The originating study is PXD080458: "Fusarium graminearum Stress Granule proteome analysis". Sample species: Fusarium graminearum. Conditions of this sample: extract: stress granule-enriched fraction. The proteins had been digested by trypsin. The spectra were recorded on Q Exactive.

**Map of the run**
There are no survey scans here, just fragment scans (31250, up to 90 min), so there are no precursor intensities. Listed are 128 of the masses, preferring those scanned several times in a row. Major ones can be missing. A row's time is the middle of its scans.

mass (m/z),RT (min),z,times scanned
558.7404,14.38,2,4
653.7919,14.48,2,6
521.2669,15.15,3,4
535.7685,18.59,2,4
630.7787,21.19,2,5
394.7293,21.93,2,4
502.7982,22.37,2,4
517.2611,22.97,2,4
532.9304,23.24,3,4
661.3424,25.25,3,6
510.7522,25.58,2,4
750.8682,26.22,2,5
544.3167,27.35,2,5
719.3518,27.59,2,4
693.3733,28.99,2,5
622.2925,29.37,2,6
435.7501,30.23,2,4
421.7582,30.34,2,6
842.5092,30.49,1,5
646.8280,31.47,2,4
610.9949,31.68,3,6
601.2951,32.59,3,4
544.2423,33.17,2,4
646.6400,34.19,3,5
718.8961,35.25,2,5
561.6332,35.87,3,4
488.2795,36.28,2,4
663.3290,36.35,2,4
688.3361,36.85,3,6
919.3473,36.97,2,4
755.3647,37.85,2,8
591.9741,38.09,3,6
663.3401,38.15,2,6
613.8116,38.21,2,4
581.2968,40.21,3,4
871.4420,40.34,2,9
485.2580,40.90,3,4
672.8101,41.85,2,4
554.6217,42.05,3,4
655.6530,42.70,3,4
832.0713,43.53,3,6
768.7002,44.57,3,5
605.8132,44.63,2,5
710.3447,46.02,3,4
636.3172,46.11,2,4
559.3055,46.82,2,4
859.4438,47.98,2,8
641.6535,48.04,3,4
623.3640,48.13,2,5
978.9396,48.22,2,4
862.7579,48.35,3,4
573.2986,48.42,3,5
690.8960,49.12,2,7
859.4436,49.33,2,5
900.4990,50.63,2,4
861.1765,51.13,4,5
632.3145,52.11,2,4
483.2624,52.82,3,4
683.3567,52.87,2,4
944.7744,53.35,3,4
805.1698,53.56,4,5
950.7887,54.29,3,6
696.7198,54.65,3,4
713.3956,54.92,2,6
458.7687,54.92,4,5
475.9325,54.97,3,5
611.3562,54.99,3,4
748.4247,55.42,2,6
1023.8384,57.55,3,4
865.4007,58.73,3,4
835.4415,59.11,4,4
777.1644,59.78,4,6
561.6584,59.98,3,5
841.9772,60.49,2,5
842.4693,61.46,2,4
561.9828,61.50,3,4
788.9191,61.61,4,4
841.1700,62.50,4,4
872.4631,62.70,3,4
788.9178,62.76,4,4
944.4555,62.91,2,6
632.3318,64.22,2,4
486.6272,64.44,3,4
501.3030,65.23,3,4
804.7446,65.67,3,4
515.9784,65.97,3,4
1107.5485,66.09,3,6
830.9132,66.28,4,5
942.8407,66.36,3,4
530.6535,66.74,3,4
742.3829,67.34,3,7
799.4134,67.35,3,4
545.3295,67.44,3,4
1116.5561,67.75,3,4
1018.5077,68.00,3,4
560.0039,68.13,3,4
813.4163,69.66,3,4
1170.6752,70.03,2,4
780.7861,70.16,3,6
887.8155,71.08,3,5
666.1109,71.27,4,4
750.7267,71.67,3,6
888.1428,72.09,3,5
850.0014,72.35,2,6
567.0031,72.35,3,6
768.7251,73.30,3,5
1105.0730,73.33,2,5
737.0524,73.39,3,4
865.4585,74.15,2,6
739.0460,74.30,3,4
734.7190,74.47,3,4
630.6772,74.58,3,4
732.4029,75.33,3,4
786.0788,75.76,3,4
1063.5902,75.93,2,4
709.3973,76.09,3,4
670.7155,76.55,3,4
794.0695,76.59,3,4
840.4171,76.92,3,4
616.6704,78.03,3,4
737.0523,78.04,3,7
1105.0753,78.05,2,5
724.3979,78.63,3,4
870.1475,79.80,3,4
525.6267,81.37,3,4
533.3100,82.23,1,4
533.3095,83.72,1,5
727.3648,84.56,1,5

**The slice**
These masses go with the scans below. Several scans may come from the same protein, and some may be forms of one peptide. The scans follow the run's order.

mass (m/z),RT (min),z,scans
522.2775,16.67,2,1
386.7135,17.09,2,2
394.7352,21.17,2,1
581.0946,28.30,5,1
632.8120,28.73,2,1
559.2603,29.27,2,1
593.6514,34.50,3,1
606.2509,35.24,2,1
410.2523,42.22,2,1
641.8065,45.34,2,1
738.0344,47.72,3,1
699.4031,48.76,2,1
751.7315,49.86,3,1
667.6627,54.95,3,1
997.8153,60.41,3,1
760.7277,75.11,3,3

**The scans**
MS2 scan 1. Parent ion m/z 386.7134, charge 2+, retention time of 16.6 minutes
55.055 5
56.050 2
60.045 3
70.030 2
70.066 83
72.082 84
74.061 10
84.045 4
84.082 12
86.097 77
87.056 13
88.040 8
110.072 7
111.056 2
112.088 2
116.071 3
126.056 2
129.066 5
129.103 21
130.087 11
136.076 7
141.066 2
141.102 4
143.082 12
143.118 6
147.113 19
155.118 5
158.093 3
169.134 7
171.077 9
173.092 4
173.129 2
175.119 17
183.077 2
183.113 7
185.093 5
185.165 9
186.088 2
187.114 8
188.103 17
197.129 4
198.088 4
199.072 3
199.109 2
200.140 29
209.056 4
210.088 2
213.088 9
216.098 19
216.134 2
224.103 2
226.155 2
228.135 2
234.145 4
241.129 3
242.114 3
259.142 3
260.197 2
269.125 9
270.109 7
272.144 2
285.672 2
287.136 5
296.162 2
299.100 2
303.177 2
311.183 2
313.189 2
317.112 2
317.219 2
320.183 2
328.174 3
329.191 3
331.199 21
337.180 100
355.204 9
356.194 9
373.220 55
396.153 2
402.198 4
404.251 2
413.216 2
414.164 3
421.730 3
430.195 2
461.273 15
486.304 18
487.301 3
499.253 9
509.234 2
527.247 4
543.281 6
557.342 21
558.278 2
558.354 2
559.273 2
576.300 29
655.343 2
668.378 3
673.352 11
Potential peptides: {"VPDGKEK": 0.95}
Peaks accounted for:
mz,ion
70.066,imm(P)
72.082,imm(V)
84.045,imm(E-H2O)
84.082,imm(K-NH3)
88.040,imm(D)
129.103,y1-H2O
130.087,y1-NH3
147.113,y1
169.134,a2
197.129,b2
270.109,PDG internal
328.174,y6-H2O^2
337.180,y6^2
404.251,y3
430.195,DGKE internal
461.273,y4
527.247,PDGKE internal
559.273,y5-NH3
576.300,y5
655.343,y6-H2O
673.352,y6

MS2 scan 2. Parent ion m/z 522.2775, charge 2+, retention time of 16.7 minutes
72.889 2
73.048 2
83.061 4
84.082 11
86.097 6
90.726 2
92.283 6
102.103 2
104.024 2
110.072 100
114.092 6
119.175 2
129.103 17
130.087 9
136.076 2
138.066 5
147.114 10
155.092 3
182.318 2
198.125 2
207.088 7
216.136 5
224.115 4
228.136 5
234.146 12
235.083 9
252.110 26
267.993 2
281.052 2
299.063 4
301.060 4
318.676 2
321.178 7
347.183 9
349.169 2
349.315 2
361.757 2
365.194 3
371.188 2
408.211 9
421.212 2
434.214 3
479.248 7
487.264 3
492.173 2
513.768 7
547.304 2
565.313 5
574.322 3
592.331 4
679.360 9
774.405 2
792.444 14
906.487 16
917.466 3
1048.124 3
Potential peptides: {"HNLSLASSSK": 0.99}
Peaks accounted for:
mz,ion
84.082,imm(K-NH3)
86.097,imm(L/I)
110.072,imm(H)
129.103,y1-H2O
130.087,y1-NH3
147.114,y1
216.136,y2-H2O
224.115,a2
228.136,NL internal
234.146,y2
235.083,b2-NH3
252.110,b2
318.676,b6^2
321.178,y3
347.183,b3-H2O
365.194,b3
408.211,y4
434.214,b4-H2O
479.248,y5
513.768,precursor-NH3^2
547.304,b5-H2O
565.313,b5
574.322,y6-H2O
592.331,y6
679.360,y7
792.444,y8
906.487,y9

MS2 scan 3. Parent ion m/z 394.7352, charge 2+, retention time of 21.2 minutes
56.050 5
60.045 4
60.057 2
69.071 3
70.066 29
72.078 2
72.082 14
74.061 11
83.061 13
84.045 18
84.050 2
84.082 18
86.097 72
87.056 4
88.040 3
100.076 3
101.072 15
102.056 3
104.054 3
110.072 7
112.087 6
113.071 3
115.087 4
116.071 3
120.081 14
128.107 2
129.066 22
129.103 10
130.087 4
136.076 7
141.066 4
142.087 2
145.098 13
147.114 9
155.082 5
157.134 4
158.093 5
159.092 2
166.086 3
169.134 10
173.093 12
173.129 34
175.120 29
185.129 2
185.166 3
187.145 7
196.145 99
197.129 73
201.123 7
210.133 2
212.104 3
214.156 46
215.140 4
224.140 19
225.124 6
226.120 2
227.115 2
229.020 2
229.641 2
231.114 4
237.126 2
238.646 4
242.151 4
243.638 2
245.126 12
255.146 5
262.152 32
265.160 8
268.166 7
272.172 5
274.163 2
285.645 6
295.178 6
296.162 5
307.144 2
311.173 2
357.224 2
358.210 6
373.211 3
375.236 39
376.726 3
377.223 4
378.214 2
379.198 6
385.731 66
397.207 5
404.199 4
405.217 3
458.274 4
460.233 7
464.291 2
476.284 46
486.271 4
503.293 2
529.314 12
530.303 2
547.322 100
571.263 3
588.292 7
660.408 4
Potential peptides: {"QIATLSR": 0.99}
Peaks accounted for:
mz,ion
60.045,imm(S)
74.061,imm(T)
84.045,imm(Q-NH3)
86.097,imm(L/I)
101.072,a1
112.087,imm(R-NH3)
145.098,AT-CO internal
155.082,AT-H2O internal
157.134,IA-CO internal
158.093,y1-NH3
173.093,AT internal
173.129,LS-CO internal
175.120,y1
185.129,IA internal
187.145,TL-CO internal
197.129,TL-H2O internal
201.123,LS internal
214.156,a2
215.140,TL internal
224.140,b2-H2O
225.124,b2-NH3
229.641,y4-H2O^2
238.646,y4^2
242.151,b2
245.126,y2-NH3
262.152,y2
265.160,y5-H2O^2
274.163,y5^2
295.178,b3-H2O
296.162,b3-NH3
357.224,y3-H2O
358.210,y3-NH3
373.211,ATLS internal
375.236,y3
385.731,precursor-H2O^2
397.207,b4-NH3
458.274,y4-H2O
476.284,y4
529.314,y5-H2O
547.322,y5
660.408,y6

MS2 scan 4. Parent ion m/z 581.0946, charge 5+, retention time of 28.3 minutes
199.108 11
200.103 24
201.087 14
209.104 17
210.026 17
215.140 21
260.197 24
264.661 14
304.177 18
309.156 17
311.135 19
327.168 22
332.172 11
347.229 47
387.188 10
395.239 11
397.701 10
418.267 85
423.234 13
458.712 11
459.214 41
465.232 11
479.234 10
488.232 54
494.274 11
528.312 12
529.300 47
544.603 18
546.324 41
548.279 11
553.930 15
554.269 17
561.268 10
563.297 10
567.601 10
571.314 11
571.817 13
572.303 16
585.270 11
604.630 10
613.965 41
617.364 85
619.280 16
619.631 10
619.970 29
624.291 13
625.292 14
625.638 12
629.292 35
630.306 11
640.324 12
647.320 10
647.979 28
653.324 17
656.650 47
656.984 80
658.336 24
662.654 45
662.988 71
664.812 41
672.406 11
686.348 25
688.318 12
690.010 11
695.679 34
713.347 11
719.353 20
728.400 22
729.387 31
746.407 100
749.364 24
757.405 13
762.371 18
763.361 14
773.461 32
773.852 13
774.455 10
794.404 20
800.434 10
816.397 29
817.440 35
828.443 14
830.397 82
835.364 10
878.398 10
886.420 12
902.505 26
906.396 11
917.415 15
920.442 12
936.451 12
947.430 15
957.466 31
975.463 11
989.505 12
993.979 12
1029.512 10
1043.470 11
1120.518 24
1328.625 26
Potential peptides: {"ITAHAYHYYHAPPHPTQVAEAQASLK": 0.99}
Peaks accounted for:
mz,ion
199.108,PT internal
200.103,AQ internal
201.087,AE internal
209.104,AH internal
215.140,b2
260.197,y2
264.661,y5-H2O^2
309.156,PTQ-H2O internal
327.168,PTQ internal
332.172,PPH internal
347.229,y3
395.239,a4
397.701,b7^2
418.267,y4
423.234,b4
479.234,b8^2
494.274,b5
528.312,y5-H2O
529.300,y5-NH3
546.324,y5
553.930,b14^3
554.269,b14^3 M+1
617.364,y6
619.970,b16^3
629.292,b10^2
658.336,PPHPTQ internal
662.654,b17^3
662.988,b17^3 M+1
664.812,b11^2
695.679,b18^3
713.347,b12^2
719.353,b19^3
728.400,y7-H2O
729.387,y7-NH3
746.407,y7
762.371,b20^3
794.404,b7
817.440,y8
830.397,b14^2
920.442,b16-H2O^2
957.466,b8
1120.518,b9
1328.625,b11

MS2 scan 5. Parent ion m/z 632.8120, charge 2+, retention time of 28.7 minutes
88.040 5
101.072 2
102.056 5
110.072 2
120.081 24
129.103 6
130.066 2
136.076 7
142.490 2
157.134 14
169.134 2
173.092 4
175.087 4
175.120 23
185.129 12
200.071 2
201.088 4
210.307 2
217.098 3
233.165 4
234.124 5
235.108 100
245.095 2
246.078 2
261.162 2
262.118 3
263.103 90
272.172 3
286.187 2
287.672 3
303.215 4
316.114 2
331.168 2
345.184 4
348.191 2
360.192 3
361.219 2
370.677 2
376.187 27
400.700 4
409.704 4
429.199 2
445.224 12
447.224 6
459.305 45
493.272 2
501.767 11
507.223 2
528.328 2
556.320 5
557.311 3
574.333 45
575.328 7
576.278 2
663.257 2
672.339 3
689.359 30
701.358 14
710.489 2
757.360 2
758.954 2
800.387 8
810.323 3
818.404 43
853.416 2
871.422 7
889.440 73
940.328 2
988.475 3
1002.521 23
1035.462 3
Potential peptides: unidentified

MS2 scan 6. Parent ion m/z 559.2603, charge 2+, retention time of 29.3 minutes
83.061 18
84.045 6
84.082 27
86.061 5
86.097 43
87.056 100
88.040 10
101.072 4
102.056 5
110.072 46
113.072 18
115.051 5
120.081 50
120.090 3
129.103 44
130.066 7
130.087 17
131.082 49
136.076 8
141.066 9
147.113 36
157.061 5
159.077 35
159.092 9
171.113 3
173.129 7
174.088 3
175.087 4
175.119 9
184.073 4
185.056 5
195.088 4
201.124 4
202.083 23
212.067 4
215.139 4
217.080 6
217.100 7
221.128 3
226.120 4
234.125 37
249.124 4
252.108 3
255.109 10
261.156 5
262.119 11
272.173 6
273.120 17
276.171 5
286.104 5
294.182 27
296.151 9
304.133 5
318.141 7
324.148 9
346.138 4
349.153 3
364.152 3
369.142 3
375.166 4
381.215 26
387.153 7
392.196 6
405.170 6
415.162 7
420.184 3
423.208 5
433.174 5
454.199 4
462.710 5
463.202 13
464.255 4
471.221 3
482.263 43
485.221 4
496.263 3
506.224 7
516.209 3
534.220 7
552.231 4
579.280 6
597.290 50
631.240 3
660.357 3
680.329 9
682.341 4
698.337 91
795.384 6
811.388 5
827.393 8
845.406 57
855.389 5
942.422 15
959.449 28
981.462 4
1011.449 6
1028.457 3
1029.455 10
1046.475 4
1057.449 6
Potential peptides: {"ASNFTDTSFK": 0.99}
Peaks accounted for:
mz,ion
84.082,imm(K-NH3)
87.056,imm(N)
88.040,imm(D)
120.081,imm(F)
129.103,y1-H2O
130.087,y1-NH3
131.082,a2
141.066,b2-H2O
147.113,y1
159.077,b2
174.088,SN-CO internal
184.073,SN-H2O internal
202.083,SN internal
221.128,FT-CO internal
234.125,NF-CO internal
249.124,FT internal
255.109,b3-H2O
262.119,NF internal
273.120,b3
276.171,y2-H2O
294.182,y2
349.153,SNF internal
364.152,FTD internal
381.215,y3
423.208,y7^2
464.255,y4-H2O
471.221,y8-H2O^2
482.263,y4
579.280,y5-H2O
597.290,y5
680.329,y6-H2O
698.337,y6
827.393,y7-H2O
845.406,y7
942.422,y8-NH3
959.449,y8
1029.455,y9-NH3
1046.475,y9

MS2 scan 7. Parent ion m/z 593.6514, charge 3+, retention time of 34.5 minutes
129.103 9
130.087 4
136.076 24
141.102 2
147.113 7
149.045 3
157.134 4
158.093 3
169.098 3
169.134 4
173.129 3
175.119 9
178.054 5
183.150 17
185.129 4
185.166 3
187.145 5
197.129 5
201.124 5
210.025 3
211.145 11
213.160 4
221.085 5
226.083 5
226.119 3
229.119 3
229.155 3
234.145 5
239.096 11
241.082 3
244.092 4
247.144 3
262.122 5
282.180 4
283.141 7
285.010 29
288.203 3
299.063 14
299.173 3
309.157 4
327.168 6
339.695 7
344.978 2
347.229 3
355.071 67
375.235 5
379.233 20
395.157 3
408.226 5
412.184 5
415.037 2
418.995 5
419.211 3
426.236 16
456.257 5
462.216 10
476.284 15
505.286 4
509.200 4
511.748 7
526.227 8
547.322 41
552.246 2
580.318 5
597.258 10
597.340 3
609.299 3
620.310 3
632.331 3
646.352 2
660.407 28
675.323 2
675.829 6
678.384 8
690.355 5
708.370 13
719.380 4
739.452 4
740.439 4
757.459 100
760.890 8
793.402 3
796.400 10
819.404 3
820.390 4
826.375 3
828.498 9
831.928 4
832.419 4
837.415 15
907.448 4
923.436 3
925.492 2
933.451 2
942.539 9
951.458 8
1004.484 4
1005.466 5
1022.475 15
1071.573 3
Potential peptides: {"VPAGTPGQENAPLATSIR": 0.98}
Peaks accounted for:
mz,ion
141.102,PA-CO internal
157.134,LA-CO internal
158.093,y1-NH3
169.098,PA internal
169.134,a2
173.129,SI-CO internal
175.119,y1
183.150,PL-CO internal
185.129,LA internal
197.129,b2
201.124,SI internal
211.145,PL internal
226.083,EN-H2O internal
226.119,PAG internal
244.092,EN internal
282.180,APL internal
283.141,PGQ internal
288.203,y2
327.168,PAGT internal
375.235,y3
379.233,y7^2
408.226,b5-H2O
412.184,PGQE internal
426.236,b5
476.284,y4
526.227,PGQEN internal
547.322,y5
660.407,y6
690.355,b8-H2O
708.370,b8
719.380,y14-NH3^2
739.452,y7-H2O
740.439,y7-NH3
757.459,y7
819.404,b9-H2O
820.390,b9-NH3
828.498,y8
831.928,y17-NH3^2
837.415,b9
933.451,b10-H2O
942.539,y9
951.458,b10
1004.484,b11-H2O
1005.466,b11-NH3
1071.573,y10

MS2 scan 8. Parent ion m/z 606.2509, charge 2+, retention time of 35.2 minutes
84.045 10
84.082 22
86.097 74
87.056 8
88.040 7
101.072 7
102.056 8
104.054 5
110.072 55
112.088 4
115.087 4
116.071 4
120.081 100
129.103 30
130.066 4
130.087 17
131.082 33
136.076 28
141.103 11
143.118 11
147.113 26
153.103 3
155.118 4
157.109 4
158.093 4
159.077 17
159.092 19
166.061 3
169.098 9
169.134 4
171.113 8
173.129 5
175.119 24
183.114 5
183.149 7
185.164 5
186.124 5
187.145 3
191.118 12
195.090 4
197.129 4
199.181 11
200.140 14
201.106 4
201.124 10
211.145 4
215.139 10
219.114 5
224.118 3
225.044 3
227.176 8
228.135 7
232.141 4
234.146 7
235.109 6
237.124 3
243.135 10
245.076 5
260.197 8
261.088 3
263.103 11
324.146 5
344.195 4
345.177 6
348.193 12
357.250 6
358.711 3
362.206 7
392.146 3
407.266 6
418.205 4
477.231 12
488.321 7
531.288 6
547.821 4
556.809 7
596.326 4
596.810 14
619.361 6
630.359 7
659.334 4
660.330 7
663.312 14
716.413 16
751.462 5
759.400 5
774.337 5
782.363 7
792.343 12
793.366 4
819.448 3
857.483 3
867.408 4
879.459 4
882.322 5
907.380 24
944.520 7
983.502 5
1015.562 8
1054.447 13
Potential peptides: not identified

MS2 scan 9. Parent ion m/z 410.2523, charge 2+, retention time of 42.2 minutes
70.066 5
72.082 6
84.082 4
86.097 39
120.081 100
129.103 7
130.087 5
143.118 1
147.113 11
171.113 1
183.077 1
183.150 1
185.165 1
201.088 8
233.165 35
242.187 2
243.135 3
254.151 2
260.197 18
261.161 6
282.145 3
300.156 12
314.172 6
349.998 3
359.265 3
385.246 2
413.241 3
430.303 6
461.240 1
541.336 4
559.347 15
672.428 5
Potential peptides: {"FLEAVLK": 0.99}
Peaks accounted for:
mz,ion
72.082,imm(V)
84.082,imm(K-NH3)
86.097,imm(L/I)
120.081,imm(F)
129.103,y1-H2O
130.087,y1-NH3
143.118,AV-CO internal
147.113,y1
171.113,AV internal
183.077,EA-H2O internal
201.088,EA internal
233.165,a2
242.187,y2-H2O
243.135,LE internal
260.197,y2
261.161,b2
282.145,EAV-H2O internal
300.156,EAV internal
314.172,LEA internal
359.265,y3
413.241,LEAV internal
430.303,y4
461.240,b4
541.336,y5-H2O
559.347,y5
672.428,y6

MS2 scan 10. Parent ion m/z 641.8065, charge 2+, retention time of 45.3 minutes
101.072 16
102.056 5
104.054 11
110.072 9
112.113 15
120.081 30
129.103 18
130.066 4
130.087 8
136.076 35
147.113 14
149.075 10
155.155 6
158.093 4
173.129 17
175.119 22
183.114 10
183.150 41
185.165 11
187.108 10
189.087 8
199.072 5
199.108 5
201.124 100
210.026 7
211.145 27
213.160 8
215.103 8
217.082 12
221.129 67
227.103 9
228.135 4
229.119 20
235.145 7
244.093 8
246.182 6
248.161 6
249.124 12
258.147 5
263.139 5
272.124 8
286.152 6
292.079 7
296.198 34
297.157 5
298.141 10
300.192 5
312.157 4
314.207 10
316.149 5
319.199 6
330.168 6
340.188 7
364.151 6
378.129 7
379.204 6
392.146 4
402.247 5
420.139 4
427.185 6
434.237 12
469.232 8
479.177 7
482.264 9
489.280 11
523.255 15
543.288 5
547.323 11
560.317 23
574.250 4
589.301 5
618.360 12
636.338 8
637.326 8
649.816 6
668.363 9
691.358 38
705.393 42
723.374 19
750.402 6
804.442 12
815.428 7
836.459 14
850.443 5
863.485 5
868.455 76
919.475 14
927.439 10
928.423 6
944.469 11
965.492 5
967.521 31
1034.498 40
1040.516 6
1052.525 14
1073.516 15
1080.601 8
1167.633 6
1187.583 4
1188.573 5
Potential peptides: {"TFDDLMASVQR": 0.99}
Peaks accounted for:
mz,ion
101.072,imm(Q)
104.054,imm(M)
120.081,imm(F)
158.093,y1-NH3
175.119,y1
221.129,a2
249.124,b2
258.147,ASV internal
286.152,y2-NH3
364.151,b3
378.129,FDD internal
402.247,y3
479.177,b4
489.280,y4
543.288,y5-NH3
560.317,y5
574.250,b5-H2O
691.358,y6
804.442,y7
919.475,y8
1034.498,y9
Probable co-eluting peptide: LSIVYSALGTTR [z=2] - b2 201.124, b3 314.207, y4 434.237, y5 547.323, y6 618.360, y7 705.393, y8 868.455, y9 967.521, y10 1080.601, y11 1167.633

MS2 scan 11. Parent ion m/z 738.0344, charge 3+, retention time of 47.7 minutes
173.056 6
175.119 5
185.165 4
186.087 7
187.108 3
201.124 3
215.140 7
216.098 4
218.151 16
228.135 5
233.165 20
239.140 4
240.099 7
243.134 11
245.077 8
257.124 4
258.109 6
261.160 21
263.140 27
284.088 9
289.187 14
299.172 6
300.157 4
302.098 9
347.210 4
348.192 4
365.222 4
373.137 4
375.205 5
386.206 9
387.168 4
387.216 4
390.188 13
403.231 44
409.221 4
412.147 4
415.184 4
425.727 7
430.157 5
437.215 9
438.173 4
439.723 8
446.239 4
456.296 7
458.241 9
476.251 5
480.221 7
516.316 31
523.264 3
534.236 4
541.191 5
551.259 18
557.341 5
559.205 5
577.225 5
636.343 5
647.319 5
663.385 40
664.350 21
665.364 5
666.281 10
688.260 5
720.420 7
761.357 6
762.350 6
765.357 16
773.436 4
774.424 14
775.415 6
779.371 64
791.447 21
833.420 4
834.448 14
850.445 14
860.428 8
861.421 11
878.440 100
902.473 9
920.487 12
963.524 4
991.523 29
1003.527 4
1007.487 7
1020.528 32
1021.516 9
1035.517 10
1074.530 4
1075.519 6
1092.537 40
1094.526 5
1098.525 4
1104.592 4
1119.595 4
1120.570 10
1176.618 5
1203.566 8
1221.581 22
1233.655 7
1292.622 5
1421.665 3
Potential peptides: no confident match

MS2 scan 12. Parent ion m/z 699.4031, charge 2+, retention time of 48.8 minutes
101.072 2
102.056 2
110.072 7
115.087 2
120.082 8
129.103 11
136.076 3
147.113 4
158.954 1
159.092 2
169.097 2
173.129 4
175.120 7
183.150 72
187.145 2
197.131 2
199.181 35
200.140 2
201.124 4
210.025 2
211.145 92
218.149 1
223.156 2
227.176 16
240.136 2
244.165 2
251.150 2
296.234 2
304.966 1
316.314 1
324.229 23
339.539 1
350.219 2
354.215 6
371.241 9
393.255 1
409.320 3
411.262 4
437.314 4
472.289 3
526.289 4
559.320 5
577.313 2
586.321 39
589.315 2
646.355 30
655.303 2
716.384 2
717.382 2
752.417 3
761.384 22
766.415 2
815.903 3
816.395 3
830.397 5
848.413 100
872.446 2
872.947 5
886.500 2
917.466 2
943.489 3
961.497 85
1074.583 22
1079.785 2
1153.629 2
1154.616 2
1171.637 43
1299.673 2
Potential peptides: {"LLPLISDSSTPVR": 0.99}
Peaks accounted for:
mz,ion
173.129,IS-CO internal
175.120,y1
183.150,LP-CO internal
197.131,PV internal
199.181,a2
201.124,IS internal
211.145,LP internal
227.176,b2
296.234,a3
324.229,b3
354.215,y3-NH3
371.241,y3
409.320,a4
411.262,PLIS internal
437.314,b4
472.289,y4
526.289,PLISD internal
559.320,y5
577.313,y11-H2O^2
586.321,y11^2
646.355,y6
761.384,y7
830.397,y8-H2O
848.413,y8
943.489,y9-H2O
961.497,y9
1074.583,y10
1153.629,y11-H2O
1154.616,y11-NH3
1171.637,y11

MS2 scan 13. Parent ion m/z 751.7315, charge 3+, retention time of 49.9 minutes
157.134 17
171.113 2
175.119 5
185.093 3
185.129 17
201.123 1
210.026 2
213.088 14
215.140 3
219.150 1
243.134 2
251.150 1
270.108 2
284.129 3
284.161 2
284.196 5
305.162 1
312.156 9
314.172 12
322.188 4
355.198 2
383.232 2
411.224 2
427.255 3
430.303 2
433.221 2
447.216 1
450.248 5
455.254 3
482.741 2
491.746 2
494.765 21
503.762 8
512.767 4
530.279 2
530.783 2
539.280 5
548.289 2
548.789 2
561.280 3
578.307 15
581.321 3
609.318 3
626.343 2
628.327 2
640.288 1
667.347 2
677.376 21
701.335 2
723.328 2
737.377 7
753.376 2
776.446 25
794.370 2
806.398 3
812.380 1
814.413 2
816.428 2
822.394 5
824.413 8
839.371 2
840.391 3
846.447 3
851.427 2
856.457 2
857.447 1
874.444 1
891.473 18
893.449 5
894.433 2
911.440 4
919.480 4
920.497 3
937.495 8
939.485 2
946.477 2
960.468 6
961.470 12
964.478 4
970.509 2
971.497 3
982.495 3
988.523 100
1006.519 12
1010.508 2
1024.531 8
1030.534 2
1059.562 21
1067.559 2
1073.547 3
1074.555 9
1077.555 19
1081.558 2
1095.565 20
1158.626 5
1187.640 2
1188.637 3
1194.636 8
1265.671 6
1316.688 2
Potential peptides: {"AIVMGHQSLSAVAPDVVQQFR": 0.99}
Peaks accounted for:
mz,ion
157.134,a2
171.113,AV internal
175.119,y1
185.093,PD-CO internal
185.129,b2
201.123,SL internal
213.088,PD internal
284.196,b3
305.162,b6^2
312.156,PDV internal
314.172,DVV internal
322.188,y2
411.224,PDVV internal
433.221,y3-NH3
450.248,y3
494.765,y8^2
503.762,b10-H2O^2
512.767,b10^2
530.279,y9^2
530.783,y9^2 M+1
539.280,b11-H2O^2
548.289,b11^2
548.789,b11^2 M+1
561.280,y4-NH3
578.307,y4
581.321,a6
609.318,b6
667.347,PDVVQQ internal
677.376,y5
737.377,b7
776.446,y6
806.398,b8-H2O
824.413,b8
874.444,y7-NH3
891.473,y7
919.480,b9-H2O
937.495,b9
970.509,y8-H2O
971.497,y8-NH3
988.523,y8
1006.519,b10-H2O
1024.531,b10
1059.562,y9
1077.555,b11-H2O
1095.565,b11
1158.626,y10
1194.636,b12
1265.671,b13
1316.688,y12

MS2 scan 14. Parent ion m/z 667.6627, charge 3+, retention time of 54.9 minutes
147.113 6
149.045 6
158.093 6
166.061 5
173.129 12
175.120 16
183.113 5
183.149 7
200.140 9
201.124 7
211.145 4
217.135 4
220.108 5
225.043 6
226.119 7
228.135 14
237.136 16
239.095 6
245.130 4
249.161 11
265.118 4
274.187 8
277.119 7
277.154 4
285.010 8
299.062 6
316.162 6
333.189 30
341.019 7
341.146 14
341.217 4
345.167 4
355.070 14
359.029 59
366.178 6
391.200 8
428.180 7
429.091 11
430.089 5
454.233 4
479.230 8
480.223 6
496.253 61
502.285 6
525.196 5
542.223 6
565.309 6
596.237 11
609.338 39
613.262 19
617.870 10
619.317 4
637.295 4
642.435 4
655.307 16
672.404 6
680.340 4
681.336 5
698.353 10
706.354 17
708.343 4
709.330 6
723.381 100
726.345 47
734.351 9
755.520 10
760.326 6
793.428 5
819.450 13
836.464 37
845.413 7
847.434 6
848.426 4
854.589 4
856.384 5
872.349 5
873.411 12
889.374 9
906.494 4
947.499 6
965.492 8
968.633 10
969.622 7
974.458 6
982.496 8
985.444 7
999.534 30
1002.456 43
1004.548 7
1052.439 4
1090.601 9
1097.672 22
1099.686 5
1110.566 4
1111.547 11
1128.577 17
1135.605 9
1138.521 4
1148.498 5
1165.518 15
Potential peptides: {"IPQDSNAFEYLNLYGTR": 0.99}
Peaks accounted for:
mz,ion
158.093,y1-NH3
175.120,y1
183.149,a2
200.140,LN-CO internal
211.145,b2
226.119,PQ internal
228.135,LN internal
249.161,YL-CO internal
277.119,FE internal
277.154,YL internal
316.162,y3-NH3
333.189,y3
341.146,PQD internal
341.217,LNL internal
391.200,YLN internal
428.180,PQDS internal
454.233,b4
479.230,y4-NH3
496.253,y4
542.223,PQDSN internal
609.338,y5
613.262,PQDSNA internal
637.295,b6-H2O
655.307,b6
698.353,a7
706.354,y6-NH3
723.381,y6
726.345,b7
836.464,y7
845.413,a8
856.384,b8-NH3
873.411,b8
974.458,a9
982.496,y8-NH3
999.534,y8
1002.456,b9
1110.566,y9-H2O
1111.547,y9-NH3
1128.577,y9
1148.498,b10-NH3
1165.518,b10

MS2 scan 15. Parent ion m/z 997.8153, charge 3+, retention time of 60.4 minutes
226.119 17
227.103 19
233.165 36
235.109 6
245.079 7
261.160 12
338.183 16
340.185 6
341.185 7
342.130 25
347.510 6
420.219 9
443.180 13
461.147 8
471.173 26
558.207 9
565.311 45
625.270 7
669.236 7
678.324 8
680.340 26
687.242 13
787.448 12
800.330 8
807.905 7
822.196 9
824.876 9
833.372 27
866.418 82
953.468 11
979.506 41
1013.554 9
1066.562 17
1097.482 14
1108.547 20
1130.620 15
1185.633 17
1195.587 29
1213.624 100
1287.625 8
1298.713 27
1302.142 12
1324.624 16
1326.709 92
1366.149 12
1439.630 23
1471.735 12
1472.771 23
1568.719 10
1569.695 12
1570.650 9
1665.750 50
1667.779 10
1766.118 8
Potential peptides: {"FLEAGLRPEAEIPEDESEIWDNLYR": 0.99}
Peaks accounted for:
mz,ion
227.103,PE internal
233.165,a2
245.079,ED internal
261.160,b2
338.183,y2
340.185,EIP internal
342.130,PED internal
471.173,PEDE internal
558.207,PEDES internal
565.311,y4
680.340,y5
787.448,b7
833.372,y13^2
866.418,y6
979.506,y7
1013.554,b9
1066.562,b10-H2O
1108.547,y8
1185.633,a11
1195.587,y9
1213.624,b11
1298.713,a12
1324.624,y10
1326.709,b12
1366.149,y23^2
1439.630,y11
1665.750,y13

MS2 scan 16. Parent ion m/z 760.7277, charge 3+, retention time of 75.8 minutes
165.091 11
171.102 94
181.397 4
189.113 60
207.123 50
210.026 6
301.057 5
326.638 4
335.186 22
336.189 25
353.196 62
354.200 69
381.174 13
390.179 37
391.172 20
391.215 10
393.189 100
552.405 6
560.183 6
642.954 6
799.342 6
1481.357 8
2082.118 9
Potential peptides: none found

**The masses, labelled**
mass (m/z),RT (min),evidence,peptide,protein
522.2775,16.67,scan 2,HNLSLASSSK,Pre-rRNA-processing protein (A0A2H3G8J1)
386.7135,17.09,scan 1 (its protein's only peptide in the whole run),VPDGKEK,Atos-like conserved domain-containing protein (A0A2H3G5W4) (rests on one peptide)
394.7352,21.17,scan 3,QIATLSR,Pre-rRNA-processing protein (A0A2H3G8J1)
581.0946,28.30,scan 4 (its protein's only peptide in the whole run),ITAHAYHYYHAPPHPTQVAEAQASLK,Uncharacterized protein (A0A4E9EGT3) (rests on one peptide)
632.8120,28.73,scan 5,unlabelled,-
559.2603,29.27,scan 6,ASNFTDTSFK,Pre-rRNA-processing protein (A0A2H3G8J1)
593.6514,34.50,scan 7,VPAGTPGQENAPLATSIR,FAR1 domain-containing protein (A0A4V6J905)
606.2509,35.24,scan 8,unlabelled,-
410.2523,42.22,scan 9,FLEAVLK,Pre-rRNA-processing protein (A0A2H3G8J1)
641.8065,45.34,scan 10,TFDDLMASVQR,FAR1 domain-containing protein (A0A4V6J905)
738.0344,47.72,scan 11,unlabelled,-
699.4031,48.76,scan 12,LLPLISDSSTPVR,Pre-rRNA-processing protein (A0A2H3G8J1)
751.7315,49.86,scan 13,AIVMGHQSLSAVAPDVVQQFR,Pre-rRNA-processing protein (A0A2H3G8J1)
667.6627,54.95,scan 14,IPQDSNAFEYLNLYGTR,Pre-rRNA-processing protein (A0A2H3G8J1)
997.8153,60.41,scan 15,FLEAGLRPEAEIPEDESEIWDNLYR,Pre-rRNA-processing protein (A0A2H3G8J1)
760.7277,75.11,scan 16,unlabelled,-

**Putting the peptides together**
- Scans 2, 3, 6, 9, 12, 13, 14 and 15: 8 peptides of Pre-rRNA-processing protein (FUG_LOCUS527, A0A2H3G8J1, Gibberella zeae). These scans cover residues 29-38, 41-71, 105-117, 221-269 and 291-297 of its 342 residues.
- Scans 7 and 10: 2 peptides of FAR1 domain-containing protein (FUG_LOCUS416532, A0A4V6J905, Gibberella zeae). These scans cover residues 19-29 and 112-129 of its 207 residues.